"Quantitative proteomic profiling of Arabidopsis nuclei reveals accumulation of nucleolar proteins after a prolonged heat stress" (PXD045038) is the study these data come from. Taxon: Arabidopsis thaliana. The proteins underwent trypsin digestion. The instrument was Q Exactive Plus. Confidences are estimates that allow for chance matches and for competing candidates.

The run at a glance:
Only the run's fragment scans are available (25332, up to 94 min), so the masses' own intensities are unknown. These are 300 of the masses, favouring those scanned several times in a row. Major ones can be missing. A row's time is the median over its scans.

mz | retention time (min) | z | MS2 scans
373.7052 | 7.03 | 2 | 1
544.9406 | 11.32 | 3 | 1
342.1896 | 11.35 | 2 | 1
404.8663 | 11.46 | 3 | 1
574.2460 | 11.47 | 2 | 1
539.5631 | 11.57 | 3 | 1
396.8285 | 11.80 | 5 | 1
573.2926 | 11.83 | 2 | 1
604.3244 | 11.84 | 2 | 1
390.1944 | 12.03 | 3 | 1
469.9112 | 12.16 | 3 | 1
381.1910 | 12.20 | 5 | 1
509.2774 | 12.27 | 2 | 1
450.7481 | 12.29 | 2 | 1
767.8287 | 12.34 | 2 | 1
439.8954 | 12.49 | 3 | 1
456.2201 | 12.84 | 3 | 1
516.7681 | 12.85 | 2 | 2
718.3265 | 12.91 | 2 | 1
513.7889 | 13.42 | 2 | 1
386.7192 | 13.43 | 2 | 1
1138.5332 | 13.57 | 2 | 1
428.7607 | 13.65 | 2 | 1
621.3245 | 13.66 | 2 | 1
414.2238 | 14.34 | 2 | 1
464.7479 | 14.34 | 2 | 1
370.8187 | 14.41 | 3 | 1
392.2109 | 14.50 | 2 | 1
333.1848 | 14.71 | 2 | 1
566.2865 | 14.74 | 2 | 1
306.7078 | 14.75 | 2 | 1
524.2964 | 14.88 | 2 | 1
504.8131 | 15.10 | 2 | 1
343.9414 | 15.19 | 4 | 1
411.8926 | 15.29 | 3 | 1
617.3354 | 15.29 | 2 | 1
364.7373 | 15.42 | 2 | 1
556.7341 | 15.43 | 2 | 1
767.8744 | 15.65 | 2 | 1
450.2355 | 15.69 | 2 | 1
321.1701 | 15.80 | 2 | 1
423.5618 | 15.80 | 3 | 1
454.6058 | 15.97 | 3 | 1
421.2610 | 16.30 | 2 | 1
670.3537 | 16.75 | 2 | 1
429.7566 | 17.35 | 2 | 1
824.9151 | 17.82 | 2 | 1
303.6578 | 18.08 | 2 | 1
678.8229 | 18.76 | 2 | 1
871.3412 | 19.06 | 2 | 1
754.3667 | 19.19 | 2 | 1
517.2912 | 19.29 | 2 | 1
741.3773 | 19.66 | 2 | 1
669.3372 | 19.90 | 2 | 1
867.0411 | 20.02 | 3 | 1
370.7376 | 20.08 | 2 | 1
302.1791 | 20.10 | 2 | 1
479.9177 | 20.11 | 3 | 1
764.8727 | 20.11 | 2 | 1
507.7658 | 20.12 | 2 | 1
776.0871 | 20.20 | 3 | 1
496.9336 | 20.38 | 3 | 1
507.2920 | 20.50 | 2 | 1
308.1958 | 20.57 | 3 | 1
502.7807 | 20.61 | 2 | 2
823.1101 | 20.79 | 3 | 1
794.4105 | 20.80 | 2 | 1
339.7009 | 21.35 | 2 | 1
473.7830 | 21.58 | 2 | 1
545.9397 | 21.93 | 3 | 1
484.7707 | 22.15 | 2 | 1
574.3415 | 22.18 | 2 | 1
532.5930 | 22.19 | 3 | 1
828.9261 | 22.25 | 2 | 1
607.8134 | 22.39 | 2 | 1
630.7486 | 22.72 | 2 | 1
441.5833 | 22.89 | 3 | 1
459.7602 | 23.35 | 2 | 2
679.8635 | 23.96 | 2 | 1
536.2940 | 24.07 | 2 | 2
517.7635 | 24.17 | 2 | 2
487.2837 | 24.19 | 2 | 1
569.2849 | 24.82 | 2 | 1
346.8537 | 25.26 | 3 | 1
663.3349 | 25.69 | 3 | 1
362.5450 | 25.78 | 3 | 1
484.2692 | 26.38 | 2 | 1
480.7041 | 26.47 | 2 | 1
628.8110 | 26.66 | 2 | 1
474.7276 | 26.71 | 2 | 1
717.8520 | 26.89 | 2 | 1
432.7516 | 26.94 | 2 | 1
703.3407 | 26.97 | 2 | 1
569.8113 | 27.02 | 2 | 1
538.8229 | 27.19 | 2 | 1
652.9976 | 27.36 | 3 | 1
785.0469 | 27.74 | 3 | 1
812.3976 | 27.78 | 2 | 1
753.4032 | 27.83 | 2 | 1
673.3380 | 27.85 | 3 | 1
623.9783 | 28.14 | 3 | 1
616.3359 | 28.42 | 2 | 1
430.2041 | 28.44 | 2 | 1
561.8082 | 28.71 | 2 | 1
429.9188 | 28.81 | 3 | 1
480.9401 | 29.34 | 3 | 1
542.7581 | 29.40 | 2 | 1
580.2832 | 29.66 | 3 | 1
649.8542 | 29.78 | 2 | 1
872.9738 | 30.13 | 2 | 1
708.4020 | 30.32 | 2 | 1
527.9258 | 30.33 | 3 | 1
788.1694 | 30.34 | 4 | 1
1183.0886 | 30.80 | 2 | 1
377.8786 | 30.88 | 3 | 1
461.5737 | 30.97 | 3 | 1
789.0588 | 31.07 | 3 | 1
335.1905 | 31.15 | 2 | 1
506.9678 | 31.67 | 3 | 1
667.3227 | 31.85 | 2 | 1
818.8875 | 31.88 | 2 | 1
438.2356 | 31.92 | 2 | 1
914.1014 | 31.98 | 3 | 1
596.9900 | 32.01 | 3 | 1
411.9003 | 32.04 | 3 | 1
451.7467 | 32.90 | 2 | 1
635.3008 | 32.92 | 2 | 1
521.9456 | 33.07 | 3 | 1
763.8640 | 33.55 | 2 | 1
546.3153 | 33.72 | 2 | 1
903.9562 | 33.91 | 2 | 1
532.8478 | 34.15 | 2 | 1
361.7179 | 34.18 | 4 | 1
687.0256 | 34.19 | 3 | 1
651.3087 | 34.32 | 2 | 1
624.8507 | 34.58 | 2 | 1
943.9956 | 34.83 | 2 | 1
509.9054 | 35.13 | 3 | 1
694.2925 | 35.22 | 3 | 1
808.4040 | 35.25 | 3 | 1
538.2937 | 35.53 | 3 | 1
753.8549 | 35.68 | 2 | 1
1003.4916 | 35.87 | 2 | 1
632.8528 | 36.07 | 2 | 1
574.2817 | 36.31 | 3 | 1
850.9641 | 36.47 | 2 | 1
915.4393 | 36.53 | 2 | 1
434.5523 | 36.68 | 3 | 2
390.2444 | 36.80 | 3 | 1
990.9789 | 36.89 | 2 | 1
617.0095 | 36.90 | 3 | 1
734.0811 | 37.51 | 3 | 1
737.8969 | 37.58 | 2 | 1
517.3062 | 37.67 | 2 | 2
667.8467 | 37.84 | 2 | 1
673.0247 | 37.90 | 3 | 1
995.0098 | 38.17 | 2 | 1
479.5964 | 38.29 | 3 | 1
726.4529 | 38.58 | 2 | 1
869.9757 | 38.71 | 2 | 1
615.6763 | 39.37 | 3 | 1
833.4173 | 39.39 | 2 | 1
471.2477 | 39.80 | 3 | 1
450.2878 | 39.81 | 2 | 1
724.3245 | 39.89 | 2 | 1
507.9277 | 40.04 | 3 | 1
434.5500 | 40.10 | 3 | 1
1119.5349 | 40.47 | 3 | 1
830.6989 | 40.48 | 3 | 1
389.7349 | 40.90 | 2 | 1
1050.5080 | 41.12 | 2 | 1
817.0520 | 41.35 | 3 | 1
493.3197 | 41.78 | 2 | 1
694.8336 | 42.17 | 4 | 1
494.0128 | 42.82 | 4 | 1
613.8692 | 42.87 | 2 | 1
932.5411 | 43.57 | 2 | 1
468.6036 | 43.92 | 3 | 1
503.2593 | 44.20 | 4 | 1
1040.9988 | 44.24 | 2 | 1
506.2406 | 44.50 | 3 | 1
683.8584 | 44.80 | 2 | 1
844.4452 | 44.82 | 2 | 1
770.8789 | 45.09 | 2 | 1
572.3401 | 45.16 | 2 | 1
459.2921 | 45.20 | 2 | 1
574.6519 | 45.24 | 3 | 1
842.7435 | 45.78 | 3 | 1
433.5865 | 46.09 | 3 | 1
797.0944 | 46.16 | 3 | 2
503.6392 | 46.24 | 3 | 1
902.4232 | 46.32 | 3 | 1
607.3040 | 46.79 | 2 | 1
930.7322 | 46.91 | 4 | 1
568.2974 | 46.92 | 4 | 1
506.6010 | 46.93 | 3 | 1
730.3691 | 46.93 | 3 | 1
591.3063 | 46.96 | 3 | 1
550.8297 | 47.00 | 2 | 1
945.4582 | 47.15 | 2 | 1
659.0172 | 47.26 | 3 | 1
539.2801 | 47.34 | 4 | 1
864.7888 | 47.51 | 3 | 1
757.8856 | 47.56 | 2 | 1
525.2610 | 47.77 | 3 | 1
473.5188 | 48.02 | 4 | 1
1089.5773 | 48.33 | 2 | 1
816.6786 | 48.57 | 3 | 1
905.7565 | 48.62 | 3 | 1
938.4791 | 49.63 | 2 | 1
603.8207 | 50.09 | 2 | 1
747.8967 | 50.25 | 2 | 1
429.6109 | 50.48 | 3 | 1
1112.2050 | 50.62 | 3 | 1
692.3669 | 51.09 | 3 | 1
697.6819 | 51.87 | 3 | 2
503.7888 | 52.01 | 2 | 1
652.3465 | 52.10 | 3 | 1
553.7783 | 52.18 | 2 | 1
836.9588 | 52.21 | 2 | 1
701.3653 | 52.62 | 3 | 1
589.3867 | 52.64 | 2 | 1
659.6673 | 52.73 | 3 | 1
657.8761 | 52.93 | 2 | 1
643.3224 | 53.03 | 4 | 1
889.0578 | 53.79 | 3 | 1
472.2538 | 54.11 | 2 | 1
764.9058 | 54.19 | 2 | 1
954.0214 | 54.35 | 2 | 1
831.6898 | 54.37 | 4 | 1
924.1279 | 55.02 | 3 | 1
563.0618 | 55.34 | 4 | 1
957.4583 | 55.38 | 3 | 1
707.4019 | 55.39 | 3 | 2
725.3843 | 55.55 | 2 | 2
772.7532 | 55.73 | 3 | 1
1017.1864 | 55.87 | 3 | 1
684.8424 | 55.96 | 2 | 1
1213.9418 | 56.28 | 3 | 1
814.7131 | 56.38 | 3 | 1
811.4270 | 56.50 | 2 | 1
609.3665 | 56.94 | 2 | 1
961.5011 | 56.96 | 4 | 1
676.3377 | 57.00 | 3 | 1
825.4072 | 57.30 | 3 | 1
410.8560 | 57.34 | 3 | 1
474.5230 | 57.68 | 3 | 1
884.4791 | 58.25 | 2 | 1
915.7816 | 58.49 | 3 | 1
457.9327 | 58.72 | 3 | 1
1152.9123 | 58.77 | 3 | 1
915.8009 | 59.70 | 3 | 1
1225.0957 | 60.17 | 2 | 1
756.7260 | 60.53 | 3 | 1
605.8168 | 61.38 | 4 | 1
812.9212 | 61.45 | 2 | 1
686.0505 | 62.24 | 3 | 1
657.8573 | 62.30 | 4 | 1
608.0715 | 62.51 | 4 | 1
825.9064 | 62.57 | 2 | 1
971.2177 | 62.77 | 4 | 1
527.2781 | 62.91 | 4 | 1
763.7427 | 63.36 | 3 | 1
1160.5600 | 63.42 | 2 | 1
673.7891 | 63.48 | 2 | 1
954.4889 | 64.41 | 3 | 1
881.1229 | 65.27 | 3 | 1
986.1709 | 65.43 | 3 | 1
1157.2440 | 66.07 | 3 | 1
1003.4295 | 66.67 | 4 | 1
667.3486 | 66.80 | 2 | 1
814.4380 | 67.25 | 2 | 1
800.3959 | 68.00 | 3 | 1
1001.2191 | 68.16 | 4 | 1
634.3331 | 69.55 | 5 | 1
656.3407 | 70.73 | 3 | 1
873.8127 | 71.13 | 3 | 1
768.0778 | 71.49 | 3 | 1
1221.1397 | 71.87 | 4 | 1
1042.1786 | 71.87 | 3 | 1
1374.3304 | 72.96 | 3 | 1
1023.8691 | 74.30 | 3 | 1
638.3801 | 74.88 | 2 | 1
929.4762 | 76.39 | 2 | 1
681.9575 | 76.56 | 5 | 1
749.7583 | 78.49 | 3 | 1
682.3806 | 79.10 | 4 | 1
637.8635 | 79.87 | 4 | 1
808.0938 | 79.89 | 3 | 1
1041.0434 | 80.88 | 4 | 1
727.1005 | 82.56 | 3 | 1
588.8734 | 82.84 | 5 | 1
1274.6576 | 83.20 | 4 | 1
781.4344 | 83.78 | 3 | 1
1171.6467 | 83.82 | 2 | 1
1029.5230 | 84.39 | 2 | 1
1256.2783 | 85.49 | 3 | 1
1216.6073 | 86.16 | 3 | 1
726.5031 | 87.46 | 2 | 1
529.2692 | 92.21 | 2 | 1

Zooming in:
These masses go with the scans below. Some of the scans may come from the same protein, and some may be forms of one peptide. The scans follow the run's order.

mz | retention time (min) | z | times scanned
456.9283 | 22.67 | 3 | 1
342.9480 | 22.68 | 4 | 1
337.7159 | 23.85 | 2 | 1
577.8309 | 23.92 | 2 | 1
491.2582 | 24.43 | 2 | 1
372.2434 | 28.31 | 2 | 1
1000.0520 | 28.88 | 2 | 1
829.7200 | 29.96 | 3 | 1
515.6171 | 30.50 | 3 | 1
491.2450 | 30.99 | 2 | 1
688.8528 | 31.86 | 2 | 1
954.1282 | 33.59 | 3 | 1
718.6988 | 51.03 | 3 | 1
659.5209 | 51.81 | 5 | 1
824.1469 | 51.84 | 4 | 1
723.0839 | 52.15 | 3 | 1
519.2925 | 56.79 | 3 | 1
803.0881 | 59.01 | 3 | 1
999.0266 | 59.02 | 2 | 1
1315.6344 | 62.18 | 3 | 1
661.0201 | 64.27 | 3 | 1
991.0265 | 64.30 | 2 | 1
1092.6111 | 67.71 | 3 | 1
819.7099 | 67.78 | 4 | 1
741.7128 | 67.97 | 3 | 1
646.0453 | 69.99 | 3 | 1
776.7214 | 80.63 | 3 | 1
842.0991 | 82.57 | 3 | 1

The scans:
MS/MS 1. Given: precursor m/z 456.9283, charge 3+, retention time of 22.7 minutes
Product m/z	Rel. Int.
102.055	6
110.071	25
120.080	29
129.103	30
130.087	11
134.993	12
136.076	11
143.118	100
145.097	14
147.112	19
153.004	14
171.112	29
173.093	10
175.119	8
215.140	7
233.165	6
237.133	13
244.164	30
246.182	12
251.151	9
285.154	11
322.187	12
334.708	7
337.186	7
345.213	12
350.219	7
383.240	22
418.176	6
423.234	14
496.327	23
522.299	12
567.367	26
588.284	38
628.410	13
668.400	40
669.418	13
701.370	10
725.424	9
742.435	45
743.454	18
Assigned peaks: {"y1 +K": 147.11, "y2 +V": 246.18, "y3 +H": 383.24, "y4 +I": 496.33, "y5 +A": 567.37, "y6 +T": 668.40, "y6²⁺": 334.71, "b3 +C[Carbamidomethyl]KE": 418.18, "b5 +LG": 588.28, "b6 +I": 701.37, "y1-H2O": 129.10, "y1-NH3": 130.09, "int(AIH)": 322.19, "int(IHV)": 350.22, "int(TAIH)": 423.23, "E immonium": 102.06, "H immonium": 110.07}
Peptide: C[Carbamidomethyl]KELGITAIHVK
Conf.: secure, 99%

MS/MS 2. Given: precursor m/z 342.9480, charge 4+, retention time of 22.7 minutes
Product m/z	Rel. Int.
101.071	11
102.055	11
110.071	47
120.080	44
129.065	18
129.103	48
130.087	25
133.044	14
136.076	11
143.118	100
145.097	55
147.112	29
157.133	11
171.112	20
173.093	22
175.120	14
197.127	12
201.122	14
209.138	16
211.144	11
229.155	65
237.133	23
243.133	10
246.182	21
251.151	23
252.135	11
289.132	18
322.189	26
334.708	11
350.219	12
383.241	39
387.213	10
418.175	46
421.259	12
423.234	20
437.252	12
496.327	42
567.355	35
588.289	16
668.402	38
Same neutral mass as scan 1, in a different charge state and at about the same time. The peaks in common include that scan's b5, y1, y2, y3, y4, y5, y6 and y6²⁺.
Assigned peaks: {"y1 +K": 147.11, "y2 +V": 246.18, "y3 +H": 383.24, "y4 +I": 496.33, "y5 +A": 567.36, "y6 +T": 668.40, "y6²⁺": 334.71, "b2 +C[Carbamidomethyl]K": 289.13, "b3 +E": 418.18, "b5 +LG": 588.29, "y1-H2O": 129.10, "y1-NH3": 130.09, "y2-NH3": 229.16, "a1": 133.04, "int(LG-CO)": 143.12, "int(TA-CO)": 145.10, "int(LG)": 171.11, "int(TA)": 173.09, "int(HV-CO)": 209.14, "int(HV)": 237.13, "int(EL)": 243.13, "int(IH)": 251.15, "int(AIH)": 322.19, "int(IHV)": 350.22, "int(TAIH)": 423.23, "E immonium": 102.06, "H immonium": 110.07}
Peptide: C[Carbamidomethyl]KELGITAIHVK
Conf.: secure, 99%

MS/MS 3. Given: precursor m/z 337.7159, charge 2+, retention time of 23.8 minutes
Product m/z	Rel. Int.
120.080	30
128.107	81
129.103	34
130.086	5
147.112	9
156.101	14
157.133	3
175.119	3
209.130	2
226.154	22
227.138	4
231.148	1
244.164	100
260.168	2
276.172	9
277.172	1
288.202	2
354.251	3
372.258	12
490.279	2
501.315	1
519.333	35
Assigned peaks: -
Peptide: unassigned

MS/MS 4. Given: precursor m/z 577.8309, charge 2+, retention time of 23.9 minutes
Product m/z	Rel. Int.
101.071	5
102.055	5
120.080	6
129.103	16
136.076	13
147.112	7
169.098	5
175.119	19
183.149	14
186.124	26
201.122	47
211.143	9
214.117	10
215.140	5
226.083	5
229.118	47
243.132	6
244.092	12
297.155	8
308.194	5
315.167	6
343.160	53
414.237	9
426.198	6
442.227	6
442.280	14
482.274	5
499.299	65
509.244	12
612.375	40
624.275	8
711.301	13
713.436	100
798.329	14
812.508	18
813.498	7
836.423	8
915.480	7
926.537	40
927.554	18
Assigned peaks: {"y1 +R": 175.12, "y4 +PAV": 442.28, "y5 +G": 499.30, "y6 +L": 612.38, "y7 +T": 713.44, "y8 +V": 812.51, "y9 +N": 926.54, "b2 +VE": 229.12, "b3 +N": 343.16, "b4 +V": 442.23, "y5-NH3": 482.27, "a2": 201.12, "a3": 315.17, "a4": 414.24, "int(PA)": 169.10, "int(NV-CO)": 186.12, "int(NV)": 214.12, "int(TL)": 215.14, "int(EN-H2O)": 226.08, "int(EN)": 244.09, "E immonium": 102.06}
Peptide: VENVTLGPAVR
Conf.: secure, 99%

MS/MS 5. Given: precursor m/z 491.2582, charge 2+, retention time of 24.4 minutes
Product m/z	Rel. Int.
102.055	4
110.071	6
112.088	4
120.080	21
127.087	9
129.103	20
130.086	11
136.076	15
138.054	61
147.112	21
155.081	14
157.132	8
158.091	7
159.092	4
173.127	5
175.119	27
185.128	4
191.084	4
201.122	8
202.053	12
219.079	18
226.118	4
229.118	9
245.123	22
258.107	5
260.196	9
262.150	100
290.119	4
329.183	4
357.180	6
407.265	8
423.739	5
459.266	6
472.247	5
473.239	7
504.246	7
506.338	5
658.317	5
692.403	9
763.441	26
Assigned peaks: {"y1 +K": 147.11, "y2 +I": 260.20, "y3 +F": 407.27, "y4 +V": 506.34, "y6 +AD": 692.40, "y7 +A": 763.44, "b2 +AM[Oxidation]": 219.08, "b3 +A": 290.12, "y1-H2O": 129.10, "y1-NH3": 130.09, "b2-CH4SO": 155.08, "b3-CH4SO": 226.12, "b7-CH4SO": 658.32, "a2": 191.08, "int(AAD)": 258.11, "int(AADV)": 357.18, "F immonium": 120.08}
Peptide: AM[Oxidation]AADVFIK
Conf.: secure, 99%

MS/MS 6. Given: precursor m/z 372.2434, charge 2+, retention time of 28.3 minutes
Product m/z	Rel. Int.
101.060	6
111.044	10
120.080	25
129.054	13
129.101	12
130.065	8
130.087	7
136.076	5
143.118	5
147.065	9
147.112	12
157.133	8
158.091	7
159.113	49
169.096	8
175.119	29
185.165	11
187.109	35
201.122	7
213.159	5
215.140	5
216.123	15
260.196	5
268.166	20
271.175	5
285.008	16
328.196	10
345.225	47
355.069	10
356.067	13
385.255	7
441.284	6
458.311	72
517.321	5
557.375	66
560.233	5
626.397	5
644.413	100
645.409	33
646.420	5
Assigned peaks: {"y1 +R": 175.12, "y3 +GL": 345.23, "y4 +L": 458.31, "y5 +V": 557.38, "y6 +S": 644.41, "b2 +VS": 187.11, "y1-NH3": 158.09, "y2-NH3": 271.18, "y3-NH3": 328.20, "y4-NH3": 441.28, "y6-H2O": 626.40, "b2-H2O": 169.10, "b3-H2O": 268.17, "a2": 159.11, "int(VL-CO)": 185.17, "int(VL)": 213.16}
Peptide: VSVLGLR
Conf.: secure, 98%

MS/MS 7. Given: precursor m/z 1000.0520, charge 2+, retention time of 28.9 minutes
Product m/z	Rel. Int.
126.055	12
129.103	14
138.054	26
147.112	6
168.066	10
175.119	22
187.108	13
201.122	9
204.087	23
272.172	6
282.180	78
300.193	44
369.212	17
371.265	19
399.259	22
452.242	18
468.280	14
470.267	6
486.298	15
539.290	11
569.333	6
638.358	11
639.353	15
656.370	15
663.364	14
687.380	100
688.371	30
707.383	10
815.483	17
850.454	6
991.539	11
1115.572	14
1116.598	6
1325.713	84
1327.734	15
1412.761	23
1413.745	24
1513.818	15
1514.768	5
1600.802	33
Assigned peaks: {"y1 +R": 175.12, "y7": 687.38, "y8 +K": 815.48, "y11 +DGQ": 1115.57, "y13 +PI": 1325.71, "y13²⁺": 663.36, "y14 +S": 1412.76, "y15 +T": 1513.82, "y16 +S": 1600.80, "y17²⁺ +V": 850.45, "b2 +VS": 187.11, "b3 +L": 300.19, "b4 +V": 399.26, "b5 +S": 486.30, "b3-H2O": 282.18, "b5-H2O": 468.28, "b6-H2O": 569.33, "b7-H2O": 656.37, "a4": 371.27, "precursor-NH3²⁺": 991.54, "int(SL)": 201.12}
Peptide: VSLVSTSPIDGQKPGTSGLR
Conf.: secure, 99%

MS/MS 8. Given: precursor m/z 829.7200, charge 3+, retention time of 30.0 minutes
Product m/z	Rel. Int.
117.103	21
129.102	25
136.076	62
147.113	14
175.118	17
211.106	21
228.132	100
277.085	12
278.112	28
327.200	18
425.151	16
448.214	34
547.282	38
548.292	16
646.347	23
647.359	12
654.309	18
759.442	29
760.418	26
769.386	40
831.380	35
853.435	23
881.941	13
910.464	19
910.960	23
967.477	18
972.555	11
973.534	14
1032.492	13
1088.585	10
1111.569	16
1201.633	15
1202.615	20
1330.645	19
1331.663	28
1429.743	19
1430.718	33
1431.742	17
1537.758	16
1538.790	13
Assigned peaks: {"y1 +K": 147.11, "y5": 654.31, "y9": 1111.57, "y13": 1537.76, "y13²⁺": 769.39, "y15²⁺ +PA": 853.44, "y16²⁺ +G": 881.94, "y17²⁺ +G": 910.46, "y18²⁺ +N": 967.48, "b2 +YN": 278.11, "b3 +M[Oxidation]": 425.15, "y1-H2O": 129.10, "y9-H2O²⁺": 547.28, "Y immonium": 136.08, "y17²⁺ 13C": 910.96}
Peptide: YNM[Oxidation]ENGGPAPESITDKIYENTK
Conf.: probable, 90%

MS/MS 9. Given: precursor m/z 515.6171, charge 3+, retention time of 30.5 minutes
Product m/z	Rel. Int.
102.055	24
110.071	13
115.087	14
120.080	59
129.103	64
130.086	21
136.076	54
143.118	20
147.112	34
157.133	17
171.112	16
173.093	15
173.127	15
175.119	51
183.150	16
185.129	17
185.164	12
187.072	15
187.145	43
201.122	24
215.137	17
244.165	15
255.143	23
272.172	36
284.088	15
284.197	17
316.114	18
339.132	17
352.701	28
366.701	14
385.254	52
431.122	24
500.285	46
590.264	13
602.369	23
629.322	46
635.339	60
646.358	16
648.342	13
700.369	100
Assigned peaks: {"y1 +R": 175.12, "y2 +P": 272.17, "y3 +L": 385.25, "y4 +D": 500.29, "y5 +E": 629.32, "y6 +A": 700.37, "b2 +TI": 215.14, "b5 +KEY": 635.34, "b6²⁺ +P": 366.70, "y2-NH3": 255.14, "a2": 187.15, "int(IA-CO)": 157.13, "int(IA)": 185.13, "int(AED)": 316.11, "E immonium": 102.06, "Y immonium": 136.08}
Peptide: TIKEYPIAEDLPR
Conf.: secure, 99%

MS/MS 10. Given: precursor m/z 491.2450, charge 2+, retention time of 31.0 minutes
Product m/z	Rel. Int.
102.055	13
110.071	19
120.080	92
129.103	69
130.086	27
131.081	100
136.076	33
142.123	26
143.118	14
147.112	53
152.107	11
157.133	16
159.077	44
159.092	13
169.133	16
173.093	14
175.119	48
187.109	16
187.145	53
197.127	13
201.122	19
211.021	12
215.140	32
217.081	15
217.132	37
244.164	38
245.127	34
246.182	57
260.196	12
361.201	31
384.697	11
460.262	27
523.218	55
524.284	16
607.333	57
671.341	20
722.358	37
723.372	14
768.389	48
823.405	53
Assigned peaks: {"y1 +R": 175.12, "y2 +W": 361.20, "y3 +V": 460.26, "y4 +F": 607.33, "y5 +D": 722.36, "y6 +T": 823.41, "b2 +SA": 159.08, "a2": 131.08, "F immonium": 120.08, "W immonium": 159.09}
Peptide: SATDFVWR
Conf.: secure, 99%

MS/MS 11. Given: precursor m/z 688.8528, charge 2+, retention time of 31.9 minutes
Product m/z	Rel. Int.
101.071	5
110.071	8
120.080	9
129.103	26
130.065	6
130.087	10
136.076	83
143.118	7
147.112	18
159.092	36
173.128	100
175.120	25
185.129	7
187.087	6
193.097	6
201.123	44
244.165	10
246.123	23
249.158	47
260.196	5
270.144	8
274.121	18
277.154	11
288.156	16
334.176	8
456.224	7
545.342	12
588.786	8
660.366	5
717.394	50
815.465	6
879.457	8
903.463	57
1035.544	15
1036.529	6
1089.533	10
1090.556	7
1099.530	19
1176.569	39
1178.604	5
Assigned peaks: {"y1 +R": 175.12, "y4 +EIK": 545.34, "y5 +D": 660.37, "y6 +G": 717.39, "y7 +W": 903.46, "y8 +W": 1089.53, "y9 +S": 1176.57, "y9²⁺": 588.79, "b2 +TV": 201.12, "b3 +S": 288.16, "b3-H2O": 270.14, "b4-H2O": 456.22, "a2": 173.13, "W immonium": 159.09}
Peptide: TVSWWGDEIKR
Conf.: secure, 99%

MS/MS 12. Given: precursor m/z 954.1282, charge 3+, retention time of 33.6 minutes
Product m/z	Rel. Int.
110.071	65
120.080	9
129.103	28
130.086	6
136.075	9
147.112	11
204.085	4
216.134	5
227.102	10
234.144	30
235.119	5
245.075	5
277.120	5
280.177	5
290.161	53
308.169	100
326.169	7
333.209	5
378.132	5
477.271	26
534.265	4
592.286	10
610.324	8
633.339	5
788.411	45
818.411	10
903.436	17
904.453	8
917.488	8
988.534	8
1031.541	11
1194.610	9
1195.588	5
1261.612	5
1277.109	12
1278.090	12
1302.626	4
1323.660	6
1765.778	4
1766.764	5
Assigned peaks: {"y1 +K": 147.11, "y2 +S": 234.14, "y3 +V": 333.21, "y5 +GS": 477.27, "y6 +D": 592.29, "y8 +PV": 788.41, "y9 +D": 903.44, "y10 +K": 1031.54, "y11 +Y": 1194.61, "y12 +E": 1323.66, "y24²⁺": 1277.11, "b3 +GIH": 308.17, "b5 +PE": 534.27, "b6 +V": 633.34, "b8 +AN": 818.41, "b9 +V": 917.49, "b10 +A": 988.53, "b13 +SAD": 1261.61, "y1-H2O": 129.10, "y1-NH3": 130.09, "y2-H2O": 216.13, "b3-H2O": 290.16, "a3": 280.18, "int(PE)": 227.10, "int(HP)": 235.12, "int(DE)": 245.08, "int(EF)": 277.12, "int(PEV)": 326.17, "H immonium": 110.07, "F immonium": 120.08, "Y immonium": 136.08}
Peptide: GIHPEVANVASADEFEYKDPVDGSVSK
Conf.: secure, 99%

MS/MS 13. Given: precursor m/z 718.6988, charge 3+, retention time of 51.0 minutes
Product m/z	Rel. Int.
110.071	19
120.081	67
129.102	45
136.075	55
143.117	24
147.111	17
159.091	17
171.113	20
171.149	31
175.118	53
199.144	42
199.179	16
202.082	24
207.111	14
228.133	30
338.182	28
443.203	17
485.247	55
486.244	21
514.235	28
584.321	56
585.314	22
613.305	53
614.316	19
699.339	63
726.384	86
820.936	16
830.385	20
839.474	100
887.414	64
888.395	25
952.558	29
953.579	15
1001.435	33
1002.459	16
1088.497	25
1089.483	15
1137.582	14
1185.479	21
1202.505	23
Assigned peaks: {"y1 +R": 175.12, "y2 +Y": 338.18, "y3 +F": 485.25, "y4 +V": 584.32, "y5 +D": 699.34, "y6 +M": 830.39, "y7 +G": 887.41, "y8 +N": 1001.44, "y9 +S": 1088.50, "y10 +N": 1202.51, "y14²⁺": 820.94, "b4": 443.20, "b5 +A": 514.24, "b6 +V": 613.31, "b7 +L": 726.38, "b8 +L": 839.47, "b9 +L": 952.56, "y10-NH3": 1185.48, "a2": 207.11, "a5": 486.24, "a6": 585.31, "int(AV-CO)": 143.12, "int(AV)": 171.11, "int(NS)": 202.08, "int(LN)": 228.13, "H immonium": 110.07, "F immonium": 120.08, "Y immonium": 136.08}
Peptide: AYAHAVLLLNSNGMDVFYR
Conf.: secure, 99%

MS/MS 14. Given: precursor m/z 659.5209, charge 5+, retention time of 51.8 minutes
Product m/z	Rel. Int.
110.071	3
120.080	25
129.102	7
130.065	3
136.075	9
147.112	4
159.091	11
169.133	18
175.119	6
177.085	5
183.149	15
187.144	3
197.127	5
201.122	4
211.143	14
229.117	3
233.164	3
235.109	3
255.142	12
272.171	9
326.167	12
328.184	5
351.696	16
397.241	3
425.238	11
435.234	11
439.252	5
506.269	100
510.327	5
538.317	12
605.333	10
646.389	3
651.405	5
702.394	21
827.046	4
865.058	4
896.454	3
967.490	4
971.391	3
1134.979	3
Assigned peaks: {"y1 +R": 175.12, "y2 +P": 272.17, "y3 +Y": 435.23, "y4 +A": 506.27, "y5 +V": 605.33, "y6 +P": 702.39, "y6²⁺": 351.70, "b2 +IP": 211.14, "b4 +LD": 439.25, "b5 +V": 538.32, "b6 +I": 651.41, "y2-NH3": 255.14, "a2": 183.15, "a5": 510.33, "int(PV-CO)": 169.13, "int(PV)": 197.13, "int(LD-CO)": 201.12, "int(LD)": 229.12, "int(AY)": 235.11, "int(PLD)": 326.17, "int(LDV)": 328.18, "int(PLDV)": 425.24, "H immonium": 110.07, "F immonium": 120.08, "Y immonium": 136.08, "W immonium": 159.09}
Peptide: IPLDVIWNDDDHMDGHKDFTLNPVAYPR
Conf.: probable, 90%

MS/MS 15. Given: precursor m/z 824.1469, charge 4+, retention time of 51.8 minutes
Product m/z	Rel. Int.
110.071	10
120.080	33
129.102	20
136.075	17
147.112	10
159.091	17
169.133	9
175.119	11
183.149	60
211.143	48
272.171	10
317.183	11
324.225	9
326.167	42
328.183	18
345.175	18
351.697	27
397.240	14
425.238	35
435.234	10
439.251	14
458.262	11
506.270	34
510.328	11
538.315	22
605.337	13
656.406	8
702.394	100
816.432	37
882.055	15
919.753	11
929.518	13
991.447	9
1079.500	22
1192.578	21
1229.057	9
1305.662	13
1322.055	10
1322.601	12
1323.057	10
The same neutral mass as scan 14, in a different charge state and at about the same time. The peaks in common include that scan's b5, y1, y2, y3, y4, y5, y6 and y6²⁺.
Assigned peaks: {"y1 +R": 175.12, "y2 +P": 272.17, "y3 +Y": 435.23, "y4 +A": 506.27, "y5 +V": 605.34, "y6 +P": 702.39, "y6²⁺": 351.70, "y7 +N": 816.43, "y8 +L": 929.52, "y21²⁺": 1229.06, "b2 +IP": 211.14, "b3 +L": 324.23, "b4 +D": 439.25, "b5 +V": 538.32, "a2": 183.15, "a5": 510.33, "int(PLD)": 326.17, "int(LDV)": 328.18, "int(PLDV)": 425.24, "H immonium": 110.07, "F immonium": 120.08, "Y immonium": 136.08, "W immonium": 159.09}
Peptide: IPLDVIWNDDDHMDGHKDFTLNPVAYPR
Conf.: probable, 90%

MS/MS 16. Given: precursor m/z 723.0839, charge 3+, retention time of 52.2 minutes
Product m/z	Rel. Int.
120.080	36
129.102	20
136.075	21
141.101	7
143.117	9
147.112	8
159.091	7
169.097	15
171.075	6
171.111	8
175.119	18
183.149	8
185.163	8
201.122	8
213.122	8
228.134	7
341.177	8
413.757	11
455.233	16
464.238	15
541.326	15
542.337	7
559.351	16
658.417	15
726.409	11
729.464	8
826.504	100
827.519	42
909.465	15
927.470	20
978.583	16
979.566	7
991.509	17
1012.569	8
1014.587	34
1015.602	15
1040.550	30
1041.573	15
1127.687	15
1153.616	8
Assigned peaks: {"y1 +R": 175.12, "y5": 559.35, "y6 +V": 658.42, "y7 +A": 729.46, "y8 +P": 826.50, "y8²⁺": 413.76, "y10 +ST": 1014.59, "y11 +L": 1127.69, "b4": 541.33, "b6 +GQ": 726.41, "b8 +NS": 927.47, "b8²⁺": 464.24, "b9 +L": 1040.55, "b10 +L": 1153.62, "b2-NH3²⁺": 120.08, "b3-NH3²⁺": 213.12, "b8-H2O": 909.47, "b8-H2O²⁺": 455.23, "int(PA-CO)": 141.10, "int(AV-CO)": 143.12, "int(PA)": 169.10, "int(AV)": 171.11, "int(SL)": 201.12, "W immonium": 159.09}
Peptide: RVWVGQNSLLSTPAVSAIIR
Conf.: secure, 99%

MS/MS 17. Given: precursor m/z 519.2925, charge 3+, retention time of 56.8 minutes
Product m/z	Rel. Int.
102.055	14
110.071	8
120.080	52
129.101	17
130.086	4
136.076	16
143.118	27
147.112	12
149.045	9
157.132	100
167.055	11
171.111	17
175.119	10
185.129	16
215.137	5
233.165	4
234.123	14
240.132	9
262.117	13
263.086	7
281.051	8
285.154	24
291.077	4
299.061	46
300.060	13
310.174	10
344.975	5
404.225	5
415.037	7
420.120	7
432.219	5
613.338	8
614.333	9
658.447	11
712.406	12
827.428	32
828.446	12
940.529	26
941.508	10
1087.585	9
Assigned peaks: {"y1 +K": 147.11, "y4 +YFR": 613.34, "y5 +V": 712.41, "y6 +D": 827.43, "y7 +I": 940.53, "y8 +F": 1087.59, "b2 +AI": 185.13, "y1-H2O": 129.10, "y1-NH3": 130.09, "a2": 157.13, "int(IG-CO)": 143.12, "int(IG)": 171.11, "int(NF-CO)": 234.12, "int(NF)": 262.12, "int(GLN)": 285.15, "int(GLNF)": 432.22, "F immonium": 120.08, "Y immonium": 136.08}
Peptide: AIGLNFIDVYFRK
Conf.: secure, 99%

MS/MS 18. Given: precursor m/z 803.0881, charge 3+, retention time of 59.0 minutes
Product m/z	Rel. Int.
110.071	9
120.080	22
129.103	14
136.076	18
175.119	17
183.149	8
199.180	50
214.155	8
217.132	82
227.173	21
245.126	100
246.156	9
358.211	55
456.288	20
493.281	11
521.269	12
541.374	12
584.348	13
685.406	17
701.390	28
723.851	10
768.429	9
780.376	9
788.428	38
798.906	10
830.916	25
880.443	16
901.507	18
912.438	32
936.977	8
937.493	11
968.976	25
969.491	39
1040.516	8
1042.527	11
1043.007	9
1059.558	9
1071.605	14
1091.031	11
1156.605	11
Assigned peaks: {"y1 +R": 175.12, "y2 +A": 246.16, "y4 +PI": 456.29, "y6 +GA": 584.35, "y7 +T": 685.41, "y9 +HM[Oxidation]": 969.49, "y10 +A": 1040.52, "y13²⁺ +NYE": 723.85, "y14²⁺ +L": 780.38, "y15²⁺ +T": 830.92, "y17²⁺ +LY": 968.98, "y18²⁺ +F": 1042.53, "y19²⁺ +P": 1091.03, "b2 +IL": 227.17, "b13²⁺": 788.43, "b15²⁺ +M[Oxidation]T": 912.44, "y8-CH4SO": 768.43, "y15-CH4SO²⁺": 798.91, "y17-CH4SO²⁺": 936.98, "a2": 199.18, "int(PF-CO)": 217.13, "int(PF)": 245.13, "int(LPF)": 358.21, "H immonium": 110.07, "F immonium": 120.08, "Y immonium": 136.08}
Peptide: ILPFLYTLNYEAHM[Oxidation]TGAPIAR
Conf.: favoured, 75%
Also possible: ILPFLYTLNYEAH[Oxidation]MTGAPIAR [outside chance, 20%]
Localization is not certain.

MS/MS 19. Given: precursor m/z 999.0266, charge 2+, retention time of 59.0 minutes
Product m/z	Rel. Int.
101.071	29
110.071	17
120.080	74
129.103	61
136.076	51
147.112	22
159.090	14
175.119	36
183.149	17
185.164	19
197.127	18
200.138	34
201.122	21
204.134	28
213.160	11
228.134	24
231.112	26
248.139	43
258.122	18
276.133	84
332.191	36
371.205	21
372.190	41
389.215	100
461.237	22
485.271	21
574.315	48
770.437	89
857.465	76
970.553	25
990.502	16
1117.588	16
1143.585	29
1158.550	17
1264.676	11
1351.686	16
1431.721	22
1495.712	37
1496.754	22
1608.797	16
Assigned peaks: {"y1 +K": 147.11, "y2 +G": 204.13, "y3 +Q": 332.19, "y4 +E": 461.24, "y5 +L": 574.32, "y7 +PV": 770.44, "y8 +S": 857.47, "y9 +I": 970.55, "y10 +M[Oxidation]": 1117.59, "y12 +SF": 1351.69, "b2 +QF": 276.13, "b3 +L": 389.22, "y1-H2O": 129.10, "b2-H2O": 258.12, "b3-H2O": 371.21, "b3-NH3": 372.19, "b4-NH3": 485.27, "a1": 101.07, "a2": 248.14, "precursor-NH3²⁺": 990.50, "int(VL-CO)": 185.16, "int(PV)": 197.13, "int(IS)": 201.12, "int(VL)": 213.16, "F immonium": 120.08}
Peptide: QFLLGSSFM[Oxidation]ISPVLEQGK
Conf.: secure, 99%

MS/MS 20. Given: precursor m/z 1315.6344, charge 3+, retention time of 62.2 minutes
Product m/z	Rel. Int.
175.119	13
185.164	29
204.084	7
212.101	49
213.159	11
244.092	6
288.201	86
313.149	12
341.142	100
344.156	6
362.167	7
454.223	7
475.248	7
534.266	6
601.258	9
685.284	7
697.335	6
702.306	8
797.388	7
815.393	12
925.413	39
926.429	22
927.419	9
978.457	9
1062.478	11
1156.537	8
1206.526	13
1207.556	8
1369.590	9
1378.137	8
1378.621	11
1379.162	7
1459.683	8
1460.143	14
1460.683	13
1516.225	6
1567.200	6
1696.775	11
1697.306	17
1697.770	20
Assigned peaks: {"y1 +R": 175.12, "y2 +L": 288.20, "y4 +MD": 534.27, "y5 +Y": 697.34, "y7 +PM": 925.41, "y8 +H": 1062.48, "y10 +GS": 1206.53, "y11 +Y": 1369.59, "y24²⁺": 1378.14, "y25²⁺ +Y": 1459.68, "y26²⁺ +L": 1516.23, "y29²⁺ +PYT": 1696.78, "b2 +LV": 213.16, "b30-H2O²⁺": 1697.31, "b30-NH3²⁺": 1697.77, "a2": 185.16, "int(PN)": 212.10, "int(NE)": 244.09, "int(PNE)": 341.14, "int(PYT-H2O)": 344.16, "int(PYT)": 362.17, "int(PYTL)": 475.25, "int(PNEPY)": 601.26, "int(PNEPYT)": 702.31}
Peptide: LVPNEPYTLYTEDVSAINLNTDLYGSHPMYMDLR
Conf.: probable, 90%

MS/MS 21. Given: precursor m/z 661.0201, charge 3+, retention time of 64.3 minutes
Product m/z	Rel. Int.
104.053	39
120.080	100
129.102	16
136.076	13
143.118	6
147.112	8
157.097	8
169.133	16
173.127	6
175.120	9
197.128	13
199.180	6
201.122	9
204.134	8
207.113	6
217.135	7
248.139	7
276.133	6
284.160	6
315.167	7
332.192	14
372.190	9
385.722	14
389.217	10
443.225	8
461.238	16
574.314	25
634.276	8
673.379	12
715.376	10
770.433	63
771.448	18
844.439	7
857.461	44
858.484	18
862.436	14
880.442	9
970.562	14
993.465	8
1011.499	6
Against scan 19, this peptide measures about 16.00 Da lighter. Shared peaks include that scan's y1, y2, y3, y4, y5, y7, y8 and y9.
Assigned peaks: {"y1 +K": 147.11, "y2 +G": 204.13, "y3 +Q": 332.19, "y4 +E": 461.24, "y5 +L": 574.31, "y6 +V": 673.38, "y7 +P": 770.43, "y7²⁺": 385.72, "y8 +S": 857.46, "y9 +I": 970.56, "b2 +QF": 276.13, "b3 +L": 389.22, "b8": 880.44, "b9 +M": 1011.50, "y1-H2O": 129.10, "y3-NH3": 315.17, "y4-H2O": 443.23, "y16-H2O²⁺": 844.44, "b3-NH3": 372.19, "b7-H2O": 715.38, "b8-H2O": 862.44, "b9-H2O": 993.47, "a2": 248.14, "int(PV-CO)": 169.13, "int(IS-CO)": 173.13, "int(PV)": 197.13, "int(IS)": 201.12, "int(SPV)": 284.16, "M immonium": 104.05, "F immonium": 120.08}
Peptide: QFLLGSSFMISPVLEQGK
Conf.: secure, 99%

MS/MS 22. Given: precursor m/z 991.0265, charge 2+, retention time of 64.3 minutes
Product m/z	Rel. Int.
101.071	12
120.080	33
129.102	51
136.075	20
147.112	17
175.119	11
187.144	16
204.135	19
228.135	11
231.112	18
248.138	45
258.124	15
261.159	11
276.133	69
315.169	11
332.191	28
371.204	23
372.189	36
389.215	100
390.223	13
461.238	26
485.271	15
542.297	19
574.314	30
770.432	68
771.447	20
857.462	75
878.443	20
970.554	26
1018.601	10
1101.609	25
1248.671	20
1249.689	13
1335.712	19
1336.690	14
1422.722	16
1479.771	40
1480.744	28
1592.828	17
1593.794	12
The same neutral mass as scan 21, at another charge and at about the same time. The peaks in common include scan 21's y1, y2, y3, y4, y5, y7, y8 and y9.
Assigned peaks: {"y1 +K": 147.11, "y2 +G": 204.14, "y3 +Q": 332.19, "y4 +E": 461.24, "y5 +L": 574.31, "y7 +PV": 770.43, "y8 +S": 857.46, "y9 +I": 970.55, "y10 +M": 1101.61, "y11 +F": 1248.67, "y12 +S": 1335.71, "y13 +S": 1422.72, "y14 +G": 1479.77, "y15 +L": 1592.83, "b2 +QF": 276.13, "b3 +L": 389.22, "y1-H2O": 129.10, "y3-NH3": 315.17, "b2-H2O": 258.12, "b3-H2O": 371.20, "b3-NH3": 372.19, "b4-NH3": 485.27, "b5-NH3": 542.30, "a1": 101.07, "a2": 248.14, "int(FL)": 261.16, "F immonium": 120.08}
Peptide: QFLLGSSFMISPVLEQGK
Conf.: secure, 99%

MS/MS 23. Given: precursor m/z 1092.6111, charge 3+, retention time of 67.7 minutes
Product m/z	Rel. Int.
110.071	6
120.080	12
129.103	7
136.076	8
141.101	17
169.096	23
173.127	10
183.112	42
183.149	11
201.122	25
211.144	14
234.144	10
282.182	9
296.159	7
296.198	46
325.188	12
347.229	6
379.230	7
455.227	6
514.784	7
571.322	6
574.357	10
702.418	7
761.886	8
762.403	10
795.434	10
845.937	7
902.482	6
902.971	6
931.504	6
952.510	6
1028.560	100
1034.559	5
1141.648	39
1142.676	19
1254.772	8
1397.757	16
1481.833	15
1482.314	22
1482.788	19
Assigned peaks: {"y2 +SK": 234.14, "y3 +I": 347.23, "y6 +GGL": 574.36, "y7 +Q": 702.42, "y9 +TQ": 931.50, "y10 +P": 1028.56, "y10²⁺": 514.78, "y11 +L": 1141.65, "y11²⁺": 571.32, "y25²⁺": 1397.76, "y27²⁺ +PA": 1481.83, "b2 +VT": 201.12, "y1-H2O": 129.10, "b2-H2O": 183.11, "b3-H2O": 296.20, "b17-NH3²⁺": 952.51, "a2": 173.13, "int(PA-CO)": 141.10, "int(PA)": 169.10, "int(LP-CO)": 183.15, "int(LP)": 211.14, "int(LPA)": 282.18, "int(PLN)": 325.19, "int(LPAP)": 379.23, "H immonium": 110.07, "F immonium": 120.08, "Y immonium": 136.08}
Peptide: VTLPAPLNFVNVHLYQNTILPTQQGGLISK
Conf.: probable, 90%

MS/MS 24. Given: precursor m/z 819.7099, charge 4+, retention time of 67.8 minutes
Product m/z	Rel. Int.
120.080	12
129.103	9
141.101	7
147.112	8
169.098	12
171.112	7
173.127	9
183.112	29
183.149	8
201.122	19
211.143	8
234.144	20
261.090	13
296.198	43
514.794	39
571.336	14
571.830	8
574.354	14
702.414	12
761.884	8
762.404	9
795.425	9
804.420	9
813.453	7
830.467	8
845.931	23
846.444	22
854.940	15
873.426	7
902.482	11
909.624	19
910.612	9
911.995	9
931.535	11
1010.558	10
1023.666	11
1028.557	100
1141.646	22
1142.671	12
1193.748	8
Same neutral mass as scan 23, in a different charge state and at about the same time. The peaks in common include that scan's b2, y2, y6, y7, y10, y10²⁺, y11 and y11²⁺.
Assigned peaks: {"y1 +K": 147.11, "y2 +S": 234.14, "y6": 574.35, "y7 +Q": 702.41, "y8 +Q": 830.47, "y9 +T": 931.54, "y10 +P": 1028.56, "y10²⁺": 514.79, "y11 +L": 1141.65, "y11²⁺": 571.34, "b2 +VT": 201.12, "y1-H2O": 129.10, "y8-NH3": 813.45, "y10-H2O": 1010.56, "b2-H2O": 183.11, "b3-H2O": 296.20, "a2": 173.13, "int(PA-CO)": 141.10, "int(PA)": 169.10, "int(GL)": 171.11, "int(LP-CO)": 183.15, "int(LP)": 211.14, "F immonium": 120.08}
Peptide: VTLPAPLNFVNVHLYQNTILPTQQGGLISK
Conf.: probable, 90%

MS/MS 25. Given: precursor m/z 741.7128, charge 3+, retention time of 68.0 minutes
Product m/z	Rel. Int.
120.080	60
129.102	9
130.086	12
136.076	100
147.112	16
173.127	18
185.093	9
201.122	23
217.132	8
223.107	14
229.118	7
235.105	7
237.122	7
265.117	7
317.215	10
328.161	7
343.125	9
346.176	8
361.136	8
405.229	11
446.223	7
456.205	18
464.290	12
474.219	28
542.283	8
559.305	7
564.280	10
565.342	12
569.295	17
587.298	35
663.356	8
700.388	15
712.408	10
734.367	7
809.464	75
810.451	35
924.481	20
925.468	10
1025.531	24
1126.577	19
Assigned peaks: {"y1 +K": 147.11, "y3 +AV": 317.22, "y4 +F": 464.29, "y5 +T": 565.34, "y6 +F": 712.41, "y7 +P": 809.46, "y7²⁺": 405.23, "y8 +D": 924.48, "y9 +T": 1025.53, "y10 +T": 1126.58, "b2 +IS": 201.12, "b5 +GSE": 474.22, "b6 +L": 587.30, "b7 +I": 700.39, "y1-H2O": 129.10, "y1-NH3": 130.09, "b5-H2O": 456.21, "b6-H2O": 569.30, "a2": 173.13, "a5": 446.22, "a6": 559.31, "int(FS)": 235.11, "int(YT-CO)": 237.12, "int(YT)": 265.12, "int(PFT)": 346.18, "int(SGSE)": 361.14, "int(PFTFA)": 564.28, "F immonium": 120.08, "Y immonium": 136.08}
Peptide: ISGSELIFSYTTDPFTFAVK
Conf.: secure, 99%

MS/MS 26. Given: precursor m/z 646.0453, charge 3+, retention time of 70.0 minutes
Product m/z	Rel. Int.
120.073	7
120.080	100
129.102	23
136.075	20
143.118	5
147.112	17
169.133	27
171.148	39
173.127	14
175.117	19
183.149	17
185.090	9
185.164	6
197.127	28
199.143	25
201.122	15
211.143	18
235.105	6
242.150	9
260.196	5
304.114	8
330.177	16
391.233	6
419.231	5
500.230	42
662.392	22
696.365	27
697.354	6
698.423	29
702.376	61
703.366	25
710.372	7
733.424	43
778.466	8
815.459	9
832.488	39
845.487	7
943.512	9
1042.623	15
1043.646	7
Assigned peaks: {"y1 +K": 147.11, "y2 +L": 260.20, "y3 +M": 391.23, "y6 +ASI": 662.39, "y7 +A": 733.42, "y8 +V": 832.49, "y10 +PI": 1042.62, "b2 +VV": 199.14, "y1-H2O": 129.10, "y8-NH3": 815.46, "a2": 171.15, "int(VAA)": 242.15, "int(PSSID)": 500.23}
Peptide: VVPVPSSIDPIVAASIMLK
Conf.: probable, 90%

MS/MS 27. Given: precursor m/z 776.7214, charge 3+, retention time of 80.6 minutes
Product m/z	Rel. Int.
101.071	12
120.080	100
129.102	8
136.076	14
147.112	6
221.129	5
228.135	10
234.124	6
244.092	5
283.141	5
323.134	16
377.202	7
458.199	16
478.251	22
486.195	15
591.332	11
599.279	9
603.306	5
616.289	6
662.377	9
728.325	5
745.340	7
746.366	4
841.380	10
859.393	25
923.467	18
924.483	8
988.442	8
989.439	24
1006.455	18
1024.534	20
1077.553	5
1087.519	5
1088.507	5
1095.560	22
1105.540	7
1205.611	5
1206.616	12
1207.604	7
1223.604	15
Assigned peaks: {"y1 +K": 147.11, "y3 +TE": 377.20, "y4 +T": 478.25, "y5 +L": 591.33, "y6 +A": 662.38, "y8 +FN": 923.47, "y9 +T": 1024.53, "y10 +A": 1095.56, "y11 +Q": 1223.60, "b6": 745.34, "b7 +N": 859.39, "b8 +F": 1006.46, "b9 +V": 1105.54, "y1-H2O": 129.10, "y10-H2O": 1077.55, "y11-H2O": 1205.61, "y11-NH3": 1206.62, "y11-H2O²⁺": 603.31, "b3-NH3": 323.13, "b4-NH3": 486.20, "b5-NH3": 599.28, "b6-NH3": 728.33, "b7-H2O": 841.38, "b8-H2O": 988.44, "b8-NH3": 989.44, "b9-H2O": 1087.52, "b9-NH3": 1088.51, "a1": 101.07, "int(VQ)": 228.14, "int(EN)": 244.09, "F immonium": 120.08, "Y immonium": 136.08}
Peptide: QPNYLENFVQATFNALTTEK
Conf.: secure, 99%

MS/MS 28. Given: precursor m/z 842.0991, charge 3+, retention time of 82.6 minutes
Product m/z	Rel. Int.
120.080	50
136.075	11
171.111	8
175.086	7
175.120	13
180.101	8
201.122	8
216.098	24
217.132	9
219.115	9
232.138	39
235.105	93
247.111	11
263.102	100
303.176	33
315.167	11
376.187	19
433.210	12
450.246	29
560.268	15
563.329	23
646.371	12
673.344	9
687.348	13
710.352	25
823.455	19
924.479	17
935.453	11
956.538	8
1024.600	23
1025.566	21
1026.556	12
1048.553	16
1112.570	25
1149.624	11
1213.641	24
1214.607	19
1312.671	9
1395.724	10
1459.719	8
Assigned peaks: -
Peptide: no peptide assigned

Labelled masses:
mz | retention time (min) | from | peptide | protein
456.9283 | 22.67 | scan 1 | C[Carbamidomethyl]KELGITAIHVK | RPS14C
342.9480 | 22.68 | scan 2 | C[Carbamidomethyl]KELGITAIHVK | RPS14C
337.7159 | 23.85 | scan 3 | unassigned | -
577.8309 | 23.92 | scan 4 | VENVTLGPAVR | RPS14C
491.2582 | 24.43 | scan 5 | AM[Oxidation]AADVFIK | XYL1
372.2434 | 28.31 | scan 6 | VSVLGLR | XYL1
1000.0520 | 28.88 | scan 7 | VSLVSTSPIDGQKPGTSGLR | At1g70730
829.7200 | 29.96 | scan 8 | YNM[Oxidation]ENGGPAPESITDKIYENTK | At1g70730 (or a close relative)
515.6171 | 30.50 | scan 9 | TIKEYPIAEDLPR | At1g70730
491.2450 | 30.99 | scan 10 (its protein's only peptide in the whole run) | SATDFVWR | At2g15220/F15A23.4 (Q9SKL6) (rests on one peptide)
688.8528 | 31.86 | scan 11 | TVSWWGDEIKR | XYL1
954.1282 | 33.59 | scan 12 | GIHPEVANVASADEFEYKDPVDGSVSK | At1g70730
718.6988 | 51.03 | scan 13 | AYAHAVLLLNSNGMDVFYR | XYL1
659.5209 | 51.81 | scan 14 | IPLDVIWNDDDHMDGHKDFTLNPVAYPR | XYL1
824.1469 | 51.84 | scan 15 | IPLDVIWNDDDHMDGHKDFTLNPVAYPR | XYL1
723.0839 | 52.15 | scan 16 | RVWVGQNSLLSTPAVSAIIR | At1g70730
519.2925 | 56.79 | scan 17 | AIGLNFIDVYFRK | Probable quinone oxidoreductase (A0A5S9YGR8)
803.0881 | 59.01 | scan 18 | ILPFLYTLNYEAHM[Oxidation]TGAPIAR (site uncertain) | XYL1
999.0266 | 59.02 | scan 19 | QFLLGSSFM[Oxidation]ISPVLEQGK | XYL1
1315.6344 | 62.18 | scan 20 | LVPNEPYTLYTEDVSAINLNTDLYGSHPMYMDLR | XYL1
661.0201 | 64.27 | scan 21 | QFLLGSSFMISPVLEQGK | XYL1
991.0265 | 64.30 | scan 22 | QFLLGSSFMISPVLEQGK | XYL1
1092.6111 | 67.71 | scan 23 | VTLPAPLNFVNVHLYQNTILPTQQGGLISK | XYL1
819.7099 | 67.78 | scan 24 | VTLPAPLNFVNVHLYQNTILPTQQGGLISK | XYL1
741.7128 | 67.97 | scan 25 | ISGSELIFSYTTDPFTFAVK | XYL1
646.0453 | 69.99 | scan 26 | VVPVPSSIDPIVAASIMLK | Probable quinone oxidoreductase (A0A5S9YGR8)
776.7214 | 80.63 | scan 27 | QPNYLENFVQATFNALTTEK | At1g70730
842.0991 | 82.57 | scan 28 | unassigned | -

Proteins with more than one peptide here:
- Scans 1, 2 and 4: 2 peptides of Small ribosomal subunit protein uS11x (RPS14C, P42036). These scans cover residues 11-21 and 84-95 of its 150 residues.
- Scans 5, 6, 11, 13, 14, 15, 18, 19, 20, 21, 22, 23, 24 and 25: 10 peptides of Alpha-xylosidase 1 (XYL1, Q9S7Y7). These scans cover residues 124-143, 191-224, 230-248, 320-347, 384-392, 417-427, 651-671, 689-706, 736-765 and 844-850 of its 915 residues.
- Scans 7, 8, 9, 12, 16 and 27: 6 peptides of Probable phosphoglucomutase, cytoplasmic 2 (At1g70730, Q9SGC1). These scans cover residues 6-25, 33-52, 86-105, 138-172 and 483-509 of its 585 residues. 1 of the peptides could also come from a close relative.
- Scans 17 and 26: 2 peptides of Probable quinone oxidoreductase (At5g61510, A0A5S9YGR8). These scans cover residues 119-131 and 188-206 of its 406 residues.